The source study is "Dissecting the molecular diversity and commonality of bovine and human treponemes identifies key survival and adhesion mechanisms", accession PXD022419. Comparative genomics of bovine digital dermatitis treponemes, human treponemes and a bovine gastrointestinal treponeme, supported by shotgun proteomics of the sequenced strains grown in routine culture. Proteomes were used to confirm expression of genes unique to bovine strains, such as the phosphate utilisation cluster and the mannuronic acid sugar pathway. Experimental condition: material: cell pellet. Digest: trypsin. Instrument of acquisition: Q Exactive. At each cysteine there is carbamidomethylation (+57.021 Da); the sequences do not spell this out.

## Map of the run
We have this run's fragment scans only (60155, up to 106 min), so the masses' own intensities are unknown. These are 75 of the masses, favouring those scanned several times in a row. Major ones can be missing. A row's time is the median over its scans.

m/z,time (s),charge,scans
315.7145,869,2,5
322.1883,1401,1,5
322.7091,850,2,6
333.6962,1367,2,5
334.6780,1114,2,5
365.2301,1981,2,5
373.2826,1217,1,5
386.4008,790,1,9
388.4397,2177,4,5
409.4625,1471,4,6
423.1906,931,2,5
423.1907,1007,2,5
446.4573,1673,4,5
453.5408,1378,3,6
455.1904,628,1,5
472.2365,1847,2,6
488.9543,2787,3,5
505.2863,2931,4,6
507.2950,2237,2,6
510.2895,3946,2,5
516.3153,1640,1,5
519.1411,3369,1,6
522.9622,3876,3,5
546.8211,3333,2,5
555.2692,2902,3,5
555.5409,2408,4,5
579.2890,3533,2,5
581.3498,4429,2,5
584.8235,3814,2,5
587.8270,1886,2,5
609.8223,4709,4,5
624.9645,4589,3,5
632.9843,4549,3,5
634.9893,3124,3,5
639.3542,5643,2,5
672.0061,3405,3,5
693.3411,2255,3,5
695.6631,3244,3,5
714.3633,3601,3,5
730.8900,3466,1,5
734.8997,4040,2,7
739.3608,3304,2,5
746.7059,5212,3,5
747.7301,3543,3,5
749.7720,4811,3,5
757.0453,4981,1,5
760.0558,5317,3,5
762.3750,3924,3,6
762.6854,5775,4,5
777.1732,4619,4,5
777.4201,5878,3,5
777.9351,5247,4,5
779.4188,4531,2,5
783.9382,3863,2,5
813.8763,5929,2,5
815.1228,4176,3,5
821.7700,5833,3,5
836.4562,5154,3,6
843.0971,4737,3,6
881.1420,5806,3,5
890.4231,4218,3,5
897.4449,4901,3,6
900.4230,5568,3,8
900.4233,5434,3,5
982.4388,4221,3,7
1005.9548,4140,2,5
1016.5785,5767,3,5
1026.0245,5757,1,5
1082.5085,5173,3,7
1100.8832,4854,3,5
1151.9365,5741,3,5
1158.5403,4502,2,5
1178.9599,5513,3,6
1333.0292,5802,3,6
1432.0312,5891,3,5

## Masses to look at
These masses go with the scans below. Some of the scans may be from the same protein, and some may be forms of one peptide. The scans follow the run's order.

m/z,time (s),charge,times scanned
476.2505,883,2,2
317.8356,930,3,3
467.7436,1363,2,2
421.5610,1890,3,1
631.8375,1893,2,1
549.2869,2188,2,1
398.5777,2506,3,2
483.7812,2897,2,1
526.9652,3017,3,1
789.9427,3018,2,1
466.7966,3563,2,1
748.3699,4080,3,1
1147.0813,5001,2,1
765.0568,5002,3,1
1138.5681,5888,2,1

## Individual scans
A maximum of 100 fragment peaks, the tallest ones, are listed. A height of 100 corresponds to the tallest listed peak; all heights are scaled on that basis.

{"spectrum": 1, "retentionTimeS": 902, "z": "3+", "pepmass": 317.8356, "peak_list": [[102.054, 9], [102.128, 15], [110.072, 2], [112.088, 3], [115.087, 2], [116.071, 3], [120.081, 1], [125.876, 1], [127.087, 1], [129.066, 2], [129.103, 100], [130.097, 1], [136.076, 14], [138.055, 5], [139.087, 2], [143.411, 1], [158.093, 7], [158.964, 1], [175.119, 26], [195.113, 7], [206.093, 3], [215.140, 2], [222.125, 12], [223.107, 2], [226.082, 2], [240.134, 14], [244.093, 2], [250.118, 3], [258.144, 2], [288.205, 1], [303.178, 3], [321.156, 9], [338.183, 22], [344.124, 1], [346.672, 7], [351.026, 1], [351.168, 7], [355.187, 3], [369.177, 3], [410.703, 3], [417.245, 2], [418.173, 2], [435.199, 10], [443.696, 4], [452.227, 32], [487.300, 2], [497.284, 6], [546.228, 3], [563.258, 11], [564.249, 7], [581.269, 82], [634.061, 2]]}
Assignment: LEKENYR
P(correct): 99%
Labelled peaks:
102.054,immonium E
112.088,immonium R-NH3
136.076,immonium Y
158.093,y1-NH3
175.119,y1
215.140,a2
226.082,internal EN-H2O
240.134,internal EK-H2O
244.093,internal EN
258.144,internal EK
321.156,y2-NH3
338.183,y2
346.672,y5-NH3++
355.187,y5++
410.703,y6-H2O++
435.199,y3-NH3
452.227,y3
563.258,y4-H2O
581.269,y4

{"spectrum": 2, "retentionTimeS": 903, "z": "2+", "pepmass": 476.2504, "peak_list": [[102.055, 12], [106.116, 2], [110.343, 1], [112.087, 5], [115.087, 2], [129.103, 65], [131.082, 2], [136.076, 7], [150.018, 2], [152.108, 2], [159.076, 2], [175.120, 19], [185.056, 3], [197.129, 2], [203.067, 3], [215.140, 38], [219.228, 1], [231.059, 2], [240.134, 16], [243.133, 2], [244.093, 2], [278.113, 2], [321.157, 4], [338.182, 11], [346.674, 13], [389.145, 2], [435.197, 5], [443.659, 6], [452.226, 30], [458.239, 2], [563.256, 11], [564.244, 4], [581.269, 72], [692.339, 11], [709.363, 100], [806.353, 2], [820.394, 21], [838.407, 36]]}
The same neutral mass as scan 1, at another charge and at about the same time. Recurring here: scan 1's y1, y2, y3 and y4.
Assignment: LEKENYR
P(correct): 99%
Labelled peaks:
102.055,immonium E
112.087,immonium R-NH3
136.076,immonium Y
175.120,y1
215.140,a2
243.133,b2
244.093,internal EN
278.113,internal NY
321.157,y2-NH3
338.182,y2
346.674,y5-NH3++
435.197,y3-NH3
452.226,y3
563.256,y4-H2O
564.244,y4-NH3
581.269,y4
692.339,y5-NH3
709.363,y5
820.394,y6-H2O
838.407,y6

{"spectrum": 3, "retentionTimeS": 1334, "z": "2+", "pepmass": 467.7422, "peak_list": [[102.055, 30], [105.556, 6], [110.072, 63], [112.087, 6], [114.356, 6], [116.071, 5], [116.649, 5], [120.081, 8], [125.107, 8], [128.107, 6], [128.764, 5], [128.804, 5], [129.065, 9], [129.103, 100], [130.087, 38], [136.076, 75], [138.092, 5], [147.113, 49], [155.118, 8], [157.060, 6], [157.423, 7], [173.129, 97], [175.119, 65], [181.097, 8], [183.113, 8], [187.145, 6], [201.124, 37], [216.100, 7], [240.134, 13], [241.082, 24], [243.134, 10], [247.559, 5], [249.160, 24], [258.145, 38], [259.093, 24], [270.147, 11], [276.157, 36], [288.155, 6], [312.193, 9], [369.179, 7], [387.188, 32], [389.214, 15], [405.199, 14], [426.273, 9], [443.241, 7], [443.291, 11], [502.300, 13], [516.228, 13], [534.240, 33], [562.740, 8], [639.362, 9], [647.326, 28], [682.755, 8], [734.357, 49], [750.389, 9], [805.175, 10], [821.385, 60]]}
Assignment: LSSIEEEK
P(correct): 99%
Labelled peaks:
102.055,immonium E
129.103,y1-H2O
130.087,y1-NH3
147.113,y1
173.129,a2
183.113,b2-H2O
201.124,b2
241.082,internal EE-H2O
243.134,internal IE
258.145,y2-H2O
259.093,internal EE
270.147,b3-H2O
276.157,y2
288.155,b3
387.188,y3-H2O
405.199,y3
516.228,y4-H2O
534.240,y4
647.326,y5
734.357,y6
821.385,y7

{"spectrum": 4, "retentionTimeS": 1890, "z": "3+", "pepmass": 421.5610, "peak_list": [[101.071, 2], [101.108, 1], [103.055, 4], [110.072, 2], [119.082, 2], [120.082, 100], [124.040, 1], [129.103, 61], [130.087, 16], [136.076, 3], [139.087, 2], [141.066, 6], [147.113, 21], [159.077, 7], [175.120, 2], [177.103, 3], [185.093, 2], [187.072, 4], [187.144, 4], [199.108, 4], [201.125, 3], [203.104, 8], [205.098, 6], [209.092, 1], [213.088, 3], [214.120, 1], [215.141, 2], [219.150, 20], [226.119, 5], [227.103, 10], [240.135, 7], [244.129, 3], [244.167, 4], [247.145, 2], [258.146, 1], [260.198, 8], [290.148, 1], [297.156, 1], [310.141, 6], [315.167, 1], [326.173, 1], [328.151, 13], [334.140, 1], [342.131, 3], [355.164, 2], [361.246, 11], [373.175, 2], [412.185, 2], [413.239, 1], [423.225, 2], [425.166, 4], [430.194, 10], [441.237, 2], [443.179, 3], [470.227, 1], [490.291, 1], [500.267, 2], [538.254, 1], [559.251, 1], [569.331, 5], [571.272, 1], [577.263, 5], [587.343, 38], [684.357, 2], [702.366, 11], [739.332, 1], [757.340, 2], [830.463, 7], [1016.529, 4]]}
Assignment: VFGEKDPETLK
P(correct): 99%
Labelled peaks:
101.108,immonium K
120.082,immonium F
129.103,y1-H2O
130.087,y1-NH3
147.113,y1
159.077,internal GE-CO
177.103,internal FG-CO
185.093,internal DP-CO
187.072,internal GE
187.144,internal TL-CO
199.108,internal PE-CO
205.098,internal FG
209.092,internal PE-H2O
213.088,internal DP
215.141,internal TL
219.150,a2
227.103,internal PE
240.135,internal EK-H2O
244.129,internal KD
247.145,b2
258.146,internal EK
260.198,y2
297.156,internal GEK-H2O
310.141,internal PET-H2O
315.167,internal GEK
328.151,internal PET
334.140,internal FGE
342.131,internal DPE
355.164,internal EKD-H2O
361.246,y3
373.175,internal EKD
430.194,internal GEKD
441.237,internal PETL
443.179,internal DPET
470.227,internal EKDP
490.291,y4
569.331,y5-H2O
587.343,y5
684.357,y6-H2O
702.366,y6
830.463,y7
1016.529,y9

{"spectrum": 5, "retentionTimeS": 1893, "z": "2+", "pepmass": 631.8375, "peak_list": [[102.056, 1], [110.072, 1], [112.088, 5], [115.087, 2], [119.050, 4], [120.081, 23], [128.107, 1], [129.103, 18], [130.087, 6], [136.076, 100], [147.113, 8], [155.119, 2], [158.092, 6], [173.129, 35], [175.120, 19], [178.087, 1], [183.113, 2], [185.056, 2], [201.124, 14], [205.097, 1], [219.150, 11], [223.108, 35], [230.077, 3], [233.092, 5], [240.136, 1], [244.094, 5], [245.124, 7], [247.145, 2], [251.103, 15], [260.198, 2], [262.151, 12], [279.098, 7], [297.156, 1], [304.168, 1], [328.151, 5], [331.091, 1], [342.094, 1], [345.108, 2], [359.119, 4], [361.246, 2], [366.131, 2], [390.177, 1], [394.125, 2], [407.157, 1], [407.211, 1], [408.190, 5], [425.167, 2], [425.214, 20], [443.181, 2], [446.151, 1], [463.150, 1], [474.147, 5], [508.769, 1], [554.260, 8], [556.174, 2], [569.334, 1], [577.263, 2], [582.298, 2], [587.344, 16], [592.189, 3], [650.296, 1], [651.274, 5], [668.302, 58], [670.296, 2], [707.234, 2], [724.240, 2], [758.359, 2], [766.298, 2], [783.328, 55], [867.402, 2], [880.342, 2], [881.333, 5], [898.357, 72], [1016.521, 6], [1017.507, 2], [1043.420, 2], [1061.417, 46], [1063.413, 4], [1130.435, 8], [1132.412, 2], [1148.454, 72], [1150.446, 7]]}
The same neutral mass as scan 4, at another charge and at about the same time. Shared peaks include scan 4's b2, y1, y2, y3, y5 and y9.
Assignment: VFGEKDPETLK
P(correct): 90%
Labelled peaks:
102.056,immonium E
120.081,immonium F
129.103,y1-H2O
130.087,y1-NH3
147.113,y1
219.150,a2
247.145,b2
260.198,y2
304.168,b3
361.246,y3
508.769,y9++
569.334,y5-H2O
582.298,y10++
587.344,y5
1016.521,y9

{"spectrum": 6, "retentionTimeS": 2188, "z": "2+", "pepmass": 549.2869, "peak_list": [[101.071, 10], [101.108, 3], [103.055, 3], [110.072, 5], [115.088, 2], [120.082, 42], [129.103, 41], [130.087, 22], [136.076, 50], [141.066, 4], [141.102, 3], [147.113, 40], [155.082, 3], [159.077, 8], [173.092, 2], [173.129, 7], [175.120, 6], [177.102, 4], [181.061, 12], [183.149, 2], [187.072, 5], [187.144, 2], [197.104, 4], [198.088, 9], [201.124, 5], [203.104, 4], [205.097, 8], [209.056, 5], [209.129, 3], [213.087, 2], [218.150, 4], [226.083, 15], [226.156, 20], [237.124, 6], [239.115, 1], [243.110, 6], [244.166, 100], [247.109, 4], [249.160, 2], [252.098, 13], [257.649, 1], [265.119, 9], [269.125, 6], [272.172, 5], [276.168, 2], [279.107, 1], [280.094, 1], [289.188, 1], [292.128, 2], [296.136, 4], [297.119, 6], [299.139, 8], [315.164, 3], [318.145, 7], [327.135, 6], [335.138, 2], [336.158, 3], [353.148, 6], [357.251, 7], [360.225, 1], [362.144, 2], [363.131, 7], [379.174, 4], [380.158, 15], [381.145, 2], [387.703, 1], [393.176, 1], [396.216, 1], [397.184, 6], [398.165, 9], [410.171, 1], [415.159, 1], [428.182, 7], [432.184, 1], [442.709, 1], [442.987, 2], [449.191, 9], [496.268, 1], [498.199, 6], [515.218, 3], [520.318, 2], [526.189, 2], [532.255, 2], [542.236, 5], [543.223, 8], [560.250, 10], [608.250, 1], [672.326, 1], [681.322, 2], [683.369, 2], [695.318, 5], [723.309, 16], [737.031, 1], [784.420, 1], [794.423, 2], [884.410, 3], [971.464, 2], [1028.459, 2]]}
Assignment: QNATYYIPK
P(correct): 99%
Labelled peaks:
101.071,a1
101.108,immonium K
129.103,y1-H2O
130.087,y1-NH3
136.076,immonium Y
147.113,y1
155.082,internal AT-H2O
173.092,internal AT
226.083,b2-NH3
226.156,y2-H2O
237.124,internal TY-CO
243.110,b2
244.166,y2
247.109,internal TY-H2O
265.119,internal TY
296.136,b3-H2O
297.119,b3-NH3
299.139,internal YY-CO
318.145,internal ATY-H2O
327.135,internal YY
336.158,internal ATY
357.251,y3
397.184,b4-H2O
398.165,b4-NH3
410.171,internal TYY-H2O
428.182,internal TYY
520.318,y4
560.250,b5-H2O
723.309,b6-H2O
784.420,y6

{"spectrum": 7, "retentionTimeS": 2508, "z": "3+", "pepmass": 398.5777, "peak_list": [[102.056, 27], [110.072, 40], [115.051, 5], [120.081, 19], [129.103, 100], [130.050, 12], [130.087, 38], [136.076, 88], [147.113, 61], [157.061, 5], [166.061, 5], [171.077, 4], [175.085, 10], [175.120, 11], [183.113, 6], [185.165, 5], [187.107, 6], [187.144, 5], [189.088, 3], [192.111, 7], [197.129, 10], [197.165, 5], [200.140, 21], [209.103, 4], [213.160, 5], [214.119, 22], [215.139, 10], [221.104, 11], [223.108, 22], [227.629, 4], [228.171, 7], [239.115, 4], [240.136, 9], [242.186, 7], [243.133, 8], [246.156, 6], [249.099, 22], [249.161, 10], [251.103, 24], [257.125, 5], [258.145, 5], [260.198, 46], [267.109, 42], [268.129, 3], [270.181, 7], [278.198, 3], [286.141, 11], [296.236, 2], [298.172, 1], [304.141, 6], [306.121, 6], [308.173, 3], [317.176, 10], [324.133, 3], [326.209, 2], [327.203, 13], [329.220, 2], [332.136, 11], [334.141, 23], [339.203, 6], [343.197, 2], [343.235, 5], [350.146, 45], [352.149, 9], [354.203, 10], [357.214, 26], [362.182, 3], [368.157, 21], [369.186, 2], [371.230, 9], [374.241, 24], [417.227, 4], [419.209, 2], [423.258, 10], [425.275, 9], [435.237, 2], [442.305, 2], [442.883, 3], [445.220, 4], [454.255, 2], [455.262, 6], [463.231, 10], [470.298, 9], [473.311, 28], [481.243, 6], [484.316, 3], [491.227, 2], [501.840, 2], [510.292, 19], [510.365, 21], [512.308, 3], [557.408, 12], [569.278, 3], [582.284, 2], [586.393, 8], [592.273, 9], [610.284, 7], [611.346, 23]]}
Assignment: VKELLTSYIK
P(correct): 99%
Labelled peaks:
102.056,immonium E
129.103,y1-H2O
130.087,y1-NH3
136.076,immonium Y
147.113,y1
228.171,b2
242.186,y2-H2O
260.198,y2
329.220,a3
334.141,internal TSY-H2O
339.203,b3-H2O
352.149,internal TSY
354.203,y6-NH3++
357.214,b3
371.230,internal KEL
423.258,y3
442.305,a4
470.298,b4
484.316,internal KELL
510.292,y4
611.346,y5
Probably mixed in: EHTLELVNLK [z=3] - b2 267.109, b3 368.157, y3 374.241, y4 473.311, b4 481.243, y5 586.393, b5 610.284

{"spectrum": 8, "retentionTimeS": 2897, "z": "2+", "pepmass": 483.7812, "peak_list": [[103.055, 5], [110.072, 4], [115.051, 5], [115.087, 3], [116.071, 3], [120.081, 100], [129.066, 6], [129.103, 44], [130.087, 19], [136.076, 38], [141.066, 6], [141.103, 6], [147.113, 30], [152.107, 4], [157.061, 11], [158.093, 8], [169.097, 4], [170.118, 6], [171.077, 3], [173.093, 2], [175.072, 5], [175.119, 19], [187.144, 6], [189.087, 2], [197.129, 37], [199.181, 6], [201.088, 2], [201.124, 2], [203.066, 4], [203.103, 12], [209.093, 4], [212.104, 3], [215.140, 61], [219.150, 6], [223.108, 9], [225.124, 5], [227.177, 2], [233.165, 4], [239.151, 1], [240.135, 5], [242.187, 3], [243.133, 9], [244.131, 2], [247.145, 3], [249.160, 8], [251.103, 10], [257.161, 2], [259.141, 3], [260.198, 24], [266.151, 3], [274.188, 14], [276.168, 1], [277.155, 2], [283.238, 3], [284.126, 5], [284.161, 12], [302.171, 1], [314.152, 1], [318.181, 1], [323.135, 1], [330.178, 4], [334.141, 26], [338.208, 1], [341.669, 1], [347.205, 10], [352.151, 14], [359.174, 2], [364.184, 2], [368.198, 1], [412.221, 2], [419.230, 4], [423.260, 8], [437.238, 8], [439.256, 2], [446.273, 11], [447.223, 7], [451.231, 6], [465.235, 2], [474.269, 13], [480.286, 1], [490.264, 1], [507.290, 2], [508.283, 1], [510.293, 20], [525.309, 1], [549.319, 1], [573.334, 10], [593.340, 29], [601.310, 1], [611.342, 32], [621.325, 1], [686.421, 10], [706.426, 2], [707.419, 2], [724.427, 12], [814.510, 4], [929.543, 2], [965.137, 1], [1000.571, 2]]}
Against scan 7, this peptide measures about 227.16 Da lighter. Shared peaks include scan 7's y1, y2, y3, y4 and y5. Shifted by that mass: scan 7's b4 to 243.133 (b2 here).
Assignment: ELLTSYIK
P(correct): 99%
Labelled peaks:
129.103,y1-H2O
130.087,y1-NH3
136.076,immonium Y
147.113,y1
215.140,a2
225.124,b2-H2O
242.187,y2-H2O
243.133,b2
260.198,y2
284.161,internal LTS-H2O
302.171,internal LTS
334.141,internal TSY-H2O
338.208,b3-H2O
352.151,internal TSY
423.260,y3
439.256,b4-H2O
465.235,internal LTSY
510.293,y4
611.342,y5
724.427,y6

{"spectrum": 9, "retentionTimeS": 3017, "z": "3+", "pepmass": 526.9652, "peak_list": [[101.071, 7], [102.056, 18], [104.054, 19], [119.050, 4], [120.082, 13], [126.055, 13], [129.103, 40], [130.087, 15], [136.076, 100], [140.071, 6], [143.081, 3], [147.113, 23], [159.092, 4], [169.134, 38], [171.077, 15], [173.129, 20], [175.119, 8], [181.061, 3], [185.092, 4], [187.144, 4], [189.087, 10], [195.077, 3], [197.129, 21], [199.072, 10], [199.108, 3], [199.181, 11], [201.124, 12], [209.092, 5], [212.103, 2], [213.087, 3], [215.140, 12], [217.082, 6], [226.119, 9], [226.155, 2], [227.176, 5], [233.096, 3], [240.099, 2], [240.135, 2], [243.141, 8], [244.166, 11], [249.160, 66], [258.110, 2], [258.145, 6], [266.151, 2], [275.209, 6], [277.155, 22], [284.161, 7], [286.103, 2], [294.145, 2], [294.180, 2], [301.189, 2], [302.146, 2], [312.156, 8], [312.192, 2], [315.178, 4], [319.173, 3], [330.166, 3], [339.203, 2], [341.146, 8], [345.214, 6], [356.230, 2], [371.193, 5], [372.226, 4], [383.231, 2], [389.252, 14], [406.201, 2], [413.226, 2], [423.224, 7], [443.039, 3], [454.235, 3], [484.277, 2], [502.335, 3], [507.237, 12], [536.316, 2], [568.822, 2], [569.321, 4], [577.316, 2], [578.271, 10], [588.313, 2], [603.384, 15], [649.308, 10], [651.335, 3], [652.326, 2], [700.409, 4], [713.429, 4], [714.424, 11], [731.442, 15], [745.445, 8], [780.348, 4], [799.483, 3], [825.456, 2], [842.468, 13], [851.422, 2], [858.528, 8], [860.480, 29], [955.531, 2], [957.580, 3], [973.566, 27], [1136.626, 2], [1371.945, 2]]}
Assignment: ESILYLEQTLNKK
P(correct): 99%
Labelled peaks:
101.071,immonium Q
102.056,a1
129.103,y1-H2O
130.087,y1-NH3
136.076,immonium Y
147.113,y1
189.087,a2
199.072,b2-H2O
217.082,b2
275.209,y2
312.156,b3-H2O
330.166,b3
356.230,internal LNK
371.193,internal LEQ
372.226,y3-NH3
389.252,y3
406.201,internal YLE
502.335,y4
568.822,y9++
588.313,b5-H2O
603.384,y5
713.429,y6-H2O
714.424,y6-NH3
731.442,y6
842.468,y7-H2O
860.480,y7
973.566,y8
1136.626,y9

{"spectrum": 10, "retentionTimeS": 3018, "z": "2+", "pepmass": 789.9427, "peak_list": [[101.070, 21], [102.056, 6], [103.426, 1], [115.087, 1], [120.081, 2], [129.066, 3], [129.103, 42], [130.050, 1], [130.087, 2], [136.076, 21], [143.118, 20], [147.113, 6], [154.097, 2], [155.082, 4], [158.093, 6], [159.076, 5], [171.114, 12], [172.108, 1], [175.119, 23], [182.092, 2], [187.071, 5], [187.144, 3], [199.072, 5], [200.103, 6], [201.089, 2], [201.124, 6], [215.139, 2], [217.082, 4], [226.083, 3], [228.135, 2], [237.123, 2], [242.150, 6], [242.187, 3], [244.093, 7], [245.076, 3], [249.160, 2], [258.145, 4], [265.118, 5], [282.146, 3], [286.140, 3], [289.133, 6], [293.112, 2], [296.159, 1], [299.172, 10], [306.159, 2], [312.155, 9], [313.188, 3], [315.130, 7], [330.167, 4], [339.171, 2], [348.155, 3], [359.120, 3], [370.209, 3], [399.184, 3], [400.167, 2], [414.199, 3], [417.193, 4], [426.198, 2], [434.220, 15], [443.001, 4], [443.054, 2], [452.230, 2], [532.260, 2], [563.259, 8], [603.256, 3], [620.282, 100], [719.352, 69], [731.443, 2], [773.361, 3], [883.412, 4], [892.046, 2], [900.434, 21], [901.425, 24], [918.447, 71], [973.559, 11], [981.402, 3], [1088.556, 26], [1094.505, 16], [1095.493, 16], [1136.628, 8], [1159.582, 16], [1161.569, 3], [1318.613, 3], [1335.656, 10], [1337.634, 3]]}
The same neutral mass as scan 9, in a different charge state and at about the same time. Recurring here: scan 9's b2, b3, y1, y6, y8 and y9.
Assignment: ESILYLEQTLNKK
P(correct): 90%
Labelled peaks:
101.070,immonium Q
102.056,a1
129.103,y1-H2O
130.087,y1-NH3
136.076,immonium Y
147.113,y1
199.072,b2-H2O
217.082,b2
312.155,b3-H2O
330.167,b3
731.443,y6
973.559,y8
1136.628,y9
Probably mixed in: IKTTYENEDIAGIQAVGEQMR [z=3] - y1 175.119, b2 242.187, y2 306.159, y3 434.220, y4 563.259, y5 620.282, y6 719.352, y8 918.447, y10 1088.556, b9 1094.505, y11 1159.582

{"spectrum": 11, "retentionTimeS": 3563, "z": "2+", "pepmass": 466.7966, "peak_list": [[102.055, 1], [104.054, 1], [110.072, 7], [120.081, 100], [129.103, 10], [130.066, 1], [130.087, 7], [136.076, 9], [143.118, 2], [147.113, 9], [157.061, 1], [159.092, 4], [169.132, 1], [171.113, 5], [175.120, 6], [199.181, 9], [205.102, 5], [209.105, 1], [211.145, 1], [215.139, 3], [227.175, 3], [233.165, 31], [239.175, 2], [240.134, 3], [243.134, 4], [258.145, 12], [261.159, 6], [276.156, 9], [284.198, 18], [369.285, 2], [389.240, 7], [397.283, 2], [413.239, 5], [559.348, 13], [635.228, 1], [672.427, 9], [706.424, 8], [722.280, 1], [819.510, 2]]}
Assignment: FLIGLIEK
P(correct): 98%
Labelled peaks:
102.055,immonium E
120.081,immonium F
129.103,y1-H2O
130.087,y1-NH3
143.118,internal IG-CO
147.113,y1
171.113,internal IG
199.181,internal LI-CO
215.139,internal IE-CO
227.175,internal LI
233.165,a2
243.134,internal IE
258.145,y2-H2O
261.159,b2
276.156,y2
284.198,internal LIG
389.240,y3
397.283,internal LIGL
413.239,internal GLIE
559.348,y5
672.427,y6

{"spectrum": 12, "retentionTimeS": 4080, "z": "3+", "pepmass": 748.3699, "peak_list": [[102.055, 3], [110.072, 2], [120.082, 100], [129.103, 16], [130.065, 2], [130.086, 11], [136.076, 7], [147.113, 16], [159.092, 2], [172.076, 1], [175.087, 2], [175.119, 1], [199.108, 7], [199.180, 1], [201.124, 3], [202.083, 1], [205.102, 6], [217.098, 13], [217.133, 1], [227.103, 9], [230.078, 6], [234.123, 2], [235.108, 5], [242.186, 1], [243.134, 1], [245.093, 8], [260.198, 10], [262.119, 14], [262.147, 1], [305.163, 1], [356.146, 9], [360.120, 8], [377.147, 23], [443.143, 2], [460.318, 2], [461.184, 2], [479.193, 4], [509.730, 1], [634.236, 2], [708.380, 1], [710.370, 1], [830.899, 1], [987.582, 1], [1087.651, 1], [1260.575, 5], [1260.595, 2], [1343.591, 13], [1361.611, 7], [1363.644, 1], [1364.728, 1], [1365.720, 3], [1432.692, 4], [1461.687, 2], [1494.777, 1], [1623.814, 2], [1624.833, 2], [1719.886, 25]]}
Assignment: FNDFPEEYDVERLETVLK
P(correct): 90%
Labelled peaks:
102.055,immonium E
120.082,immonium F
129.103,y1-H2O
130.086,y1-NH3
136.076,immonium Y
147.113,y1
199.108,internal PE-CO
201.124,internal TV
202.083,internal ND-CO
227.103,internal PE
230.078,internal ND
234.123,a2
242.186,y2-H2O
243.134,internal LE
245.093,b2-NH3
260.198,y2
262.119,b2
356.146,internal PEE
360.120,b3-NH3
377.147,b3
460.318,y4
634.236,internal PEEYD
987.582,y8
1719.886,y14

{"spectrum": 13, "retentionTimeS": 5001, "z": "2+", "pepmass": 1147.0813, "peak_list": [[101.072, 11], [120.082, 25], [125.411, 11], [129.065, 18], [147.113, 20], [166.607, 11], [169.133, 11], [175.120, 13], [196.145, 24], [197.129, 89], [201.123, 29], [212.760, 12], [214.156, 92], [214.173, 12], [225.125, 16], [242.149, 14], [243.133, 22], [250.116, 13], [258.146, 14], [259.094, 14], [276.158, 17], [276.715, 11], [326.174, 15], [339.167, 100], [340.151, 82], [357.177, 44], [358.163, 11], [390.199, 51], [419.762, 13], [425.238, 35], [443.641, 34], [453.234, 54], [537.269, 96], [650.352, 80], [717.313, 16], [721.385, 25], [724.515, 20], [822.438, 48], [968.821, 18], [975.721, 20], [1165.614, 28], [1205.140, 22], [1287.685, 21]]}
Assignment: QIDLEEASELETITALFNEK
P(correct): 99%
Labelled peaks:
101.072,a1
120.082,immonium F
147.113,y1
214.156,a2
225.125,b2-NH3
242.149,b2
243.133,internal LE
258.146,y2-H2O
259.094,internal EE
276.158,y2
339.167,b3-H2O
340.151,b3-NH3
357.177,b3
358.163,internal DLE
390.199,y3
453.234,b4-NH3
537.269,y4
650.352,y5
721.385,y6
822.438,y7
1165.614,y10

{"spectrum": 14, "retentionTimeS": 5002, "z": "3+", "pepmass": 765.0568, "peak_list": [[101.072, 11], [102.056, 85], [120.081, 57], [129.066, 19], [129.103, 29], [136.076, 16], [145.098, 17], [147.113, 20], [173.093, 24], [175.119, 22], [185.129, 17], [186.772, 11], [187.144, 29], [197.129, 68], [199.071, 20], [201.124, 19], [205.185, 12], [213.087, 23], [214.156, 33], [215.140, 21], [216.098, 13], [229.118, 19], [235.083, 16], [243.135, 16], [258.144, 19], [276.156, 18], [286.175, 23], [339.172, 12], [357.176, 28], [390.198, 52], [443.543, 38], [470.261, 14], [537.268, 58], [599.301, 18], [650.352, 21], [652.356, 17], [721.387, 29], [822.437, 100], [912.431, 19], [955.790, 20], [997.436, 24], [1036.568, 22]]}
The same neutral mass as scan 13, at another charge and at about the same time. Recurring here: that scan's b3, y1, y2, y3, y4, y5, y6 and y7.
Assignment: QIDLEEASELETITALFNEK
P(correct): 99%
Labelled peaks:
101.072,a1
102.056,immonium E
120.081,immonium F
129.103,y1-H2O
145.098,internal TA-CO
147.113,y1
173.093,internal TA
185.129,internal AL
187.144,internal TI-CO
197.129,internal TI-H2O
201.124,internal ID-CO
214.156,a2
215.140,internal TI
229.118,internal ID
243.135,internal LE
258.144,y2-H2O
276.156,y2
286.175,internal ITA
357.176,b3
390.198,y3
470.261,b4
537.268,y4
599.301,b5
650.352,y5
721.387,y6
822.437,y7
1036.568,y9

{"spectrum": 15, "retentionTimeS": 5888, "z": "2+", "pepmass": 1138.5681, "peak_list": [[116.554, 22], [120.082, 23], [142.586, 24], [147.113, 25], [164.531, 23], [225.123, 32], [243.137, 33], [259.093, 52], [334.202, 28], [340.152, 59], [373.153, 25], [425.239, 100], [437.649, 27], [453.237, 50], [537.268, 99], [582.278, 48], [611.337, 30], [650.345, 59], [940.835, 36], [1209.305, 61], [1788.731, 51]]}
Against scan 13, the neutral mass is about 17.03 Da lighter. Shared peaks include that scan's y1 and y4. Moved by the same mass: scan 13's b2 to 225.123, b3 to 340.152.
Assignment: (-17.03)-QIDLEEASELETITALFNEK
P(correct): 90%
Labelled peaks:
120.082,immonium F
147.113,y1
225.123,b2
243.137,internal LE
259.093,internal EE
340.152,b3
425.239,a4
453.237,b4
537.268,y4
582.278,b5

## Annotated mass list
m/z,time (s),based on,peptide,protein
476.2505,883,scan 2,LEKENYR,ABC transporter permease (A0AAE6M8R2)
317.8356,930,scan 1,LEKENYR,ABC transporter permease (A0AAE6M8R2)
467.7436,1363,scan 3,LSSIEEEK,ABC transporter permease (A0AAE6M8R2)
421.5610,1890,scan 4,VFGEKDPETLK,ABC transporter permease (A0AAE6M8R2)
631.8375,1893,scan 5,VFGEKDPETLK,ABC transporter permease (A0AAE6M8R2)
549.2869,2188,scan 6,QNATYYIPK,ABC transporter permease (A0AAE6M8R2)
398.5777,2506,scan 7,VKELLTSYIK,ABC transporter permease (A0AAE6M8R2)
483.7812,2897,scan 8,ELLTSYIK,ABC transporter permease (A0AAE6M8R2)
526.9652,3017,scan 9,ESILYLEQTLNKK,ABC transporter permease (A0AAE6M8R2)
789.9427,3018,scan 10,ESILYLEQTLNKK,ABC transporter permease (A0AAE6M8R2)
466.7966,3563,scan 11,FLIGLIEK,ABC transporter permease (A0AAE6M8R2)
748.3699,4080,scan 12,FNDFPEEYDVERLETVLK,ABC transporter permease (A0AAE6M8R2)
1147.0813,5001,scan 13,QIDLEEASELETITALFNEK,ABC transporter permease (A0AAE6M8R2)
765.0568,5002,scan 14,QIDLEEASELETITALFNEK,ABC transporter permease (A0AAE6M8R2)
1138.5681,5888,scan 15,(-17.03)-QIDLEEASELETITALFNEK,ABC transporter permease (A0AAE6M8R2)

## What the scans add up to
- Scans 1, 2, 3, 4, 5, 6, 7, 8, 9, 10, 11, 12, 13, 14 and 15: 10 peptides of ABC transporter permease (FUT82_12470, A0AAE6M8R2, Treponema phagedenis). These scans cover residues 187-195, 366-373, 395-407, 417-424, 435-452, 479-485, 494-524 and 553-562 of its 615 residues.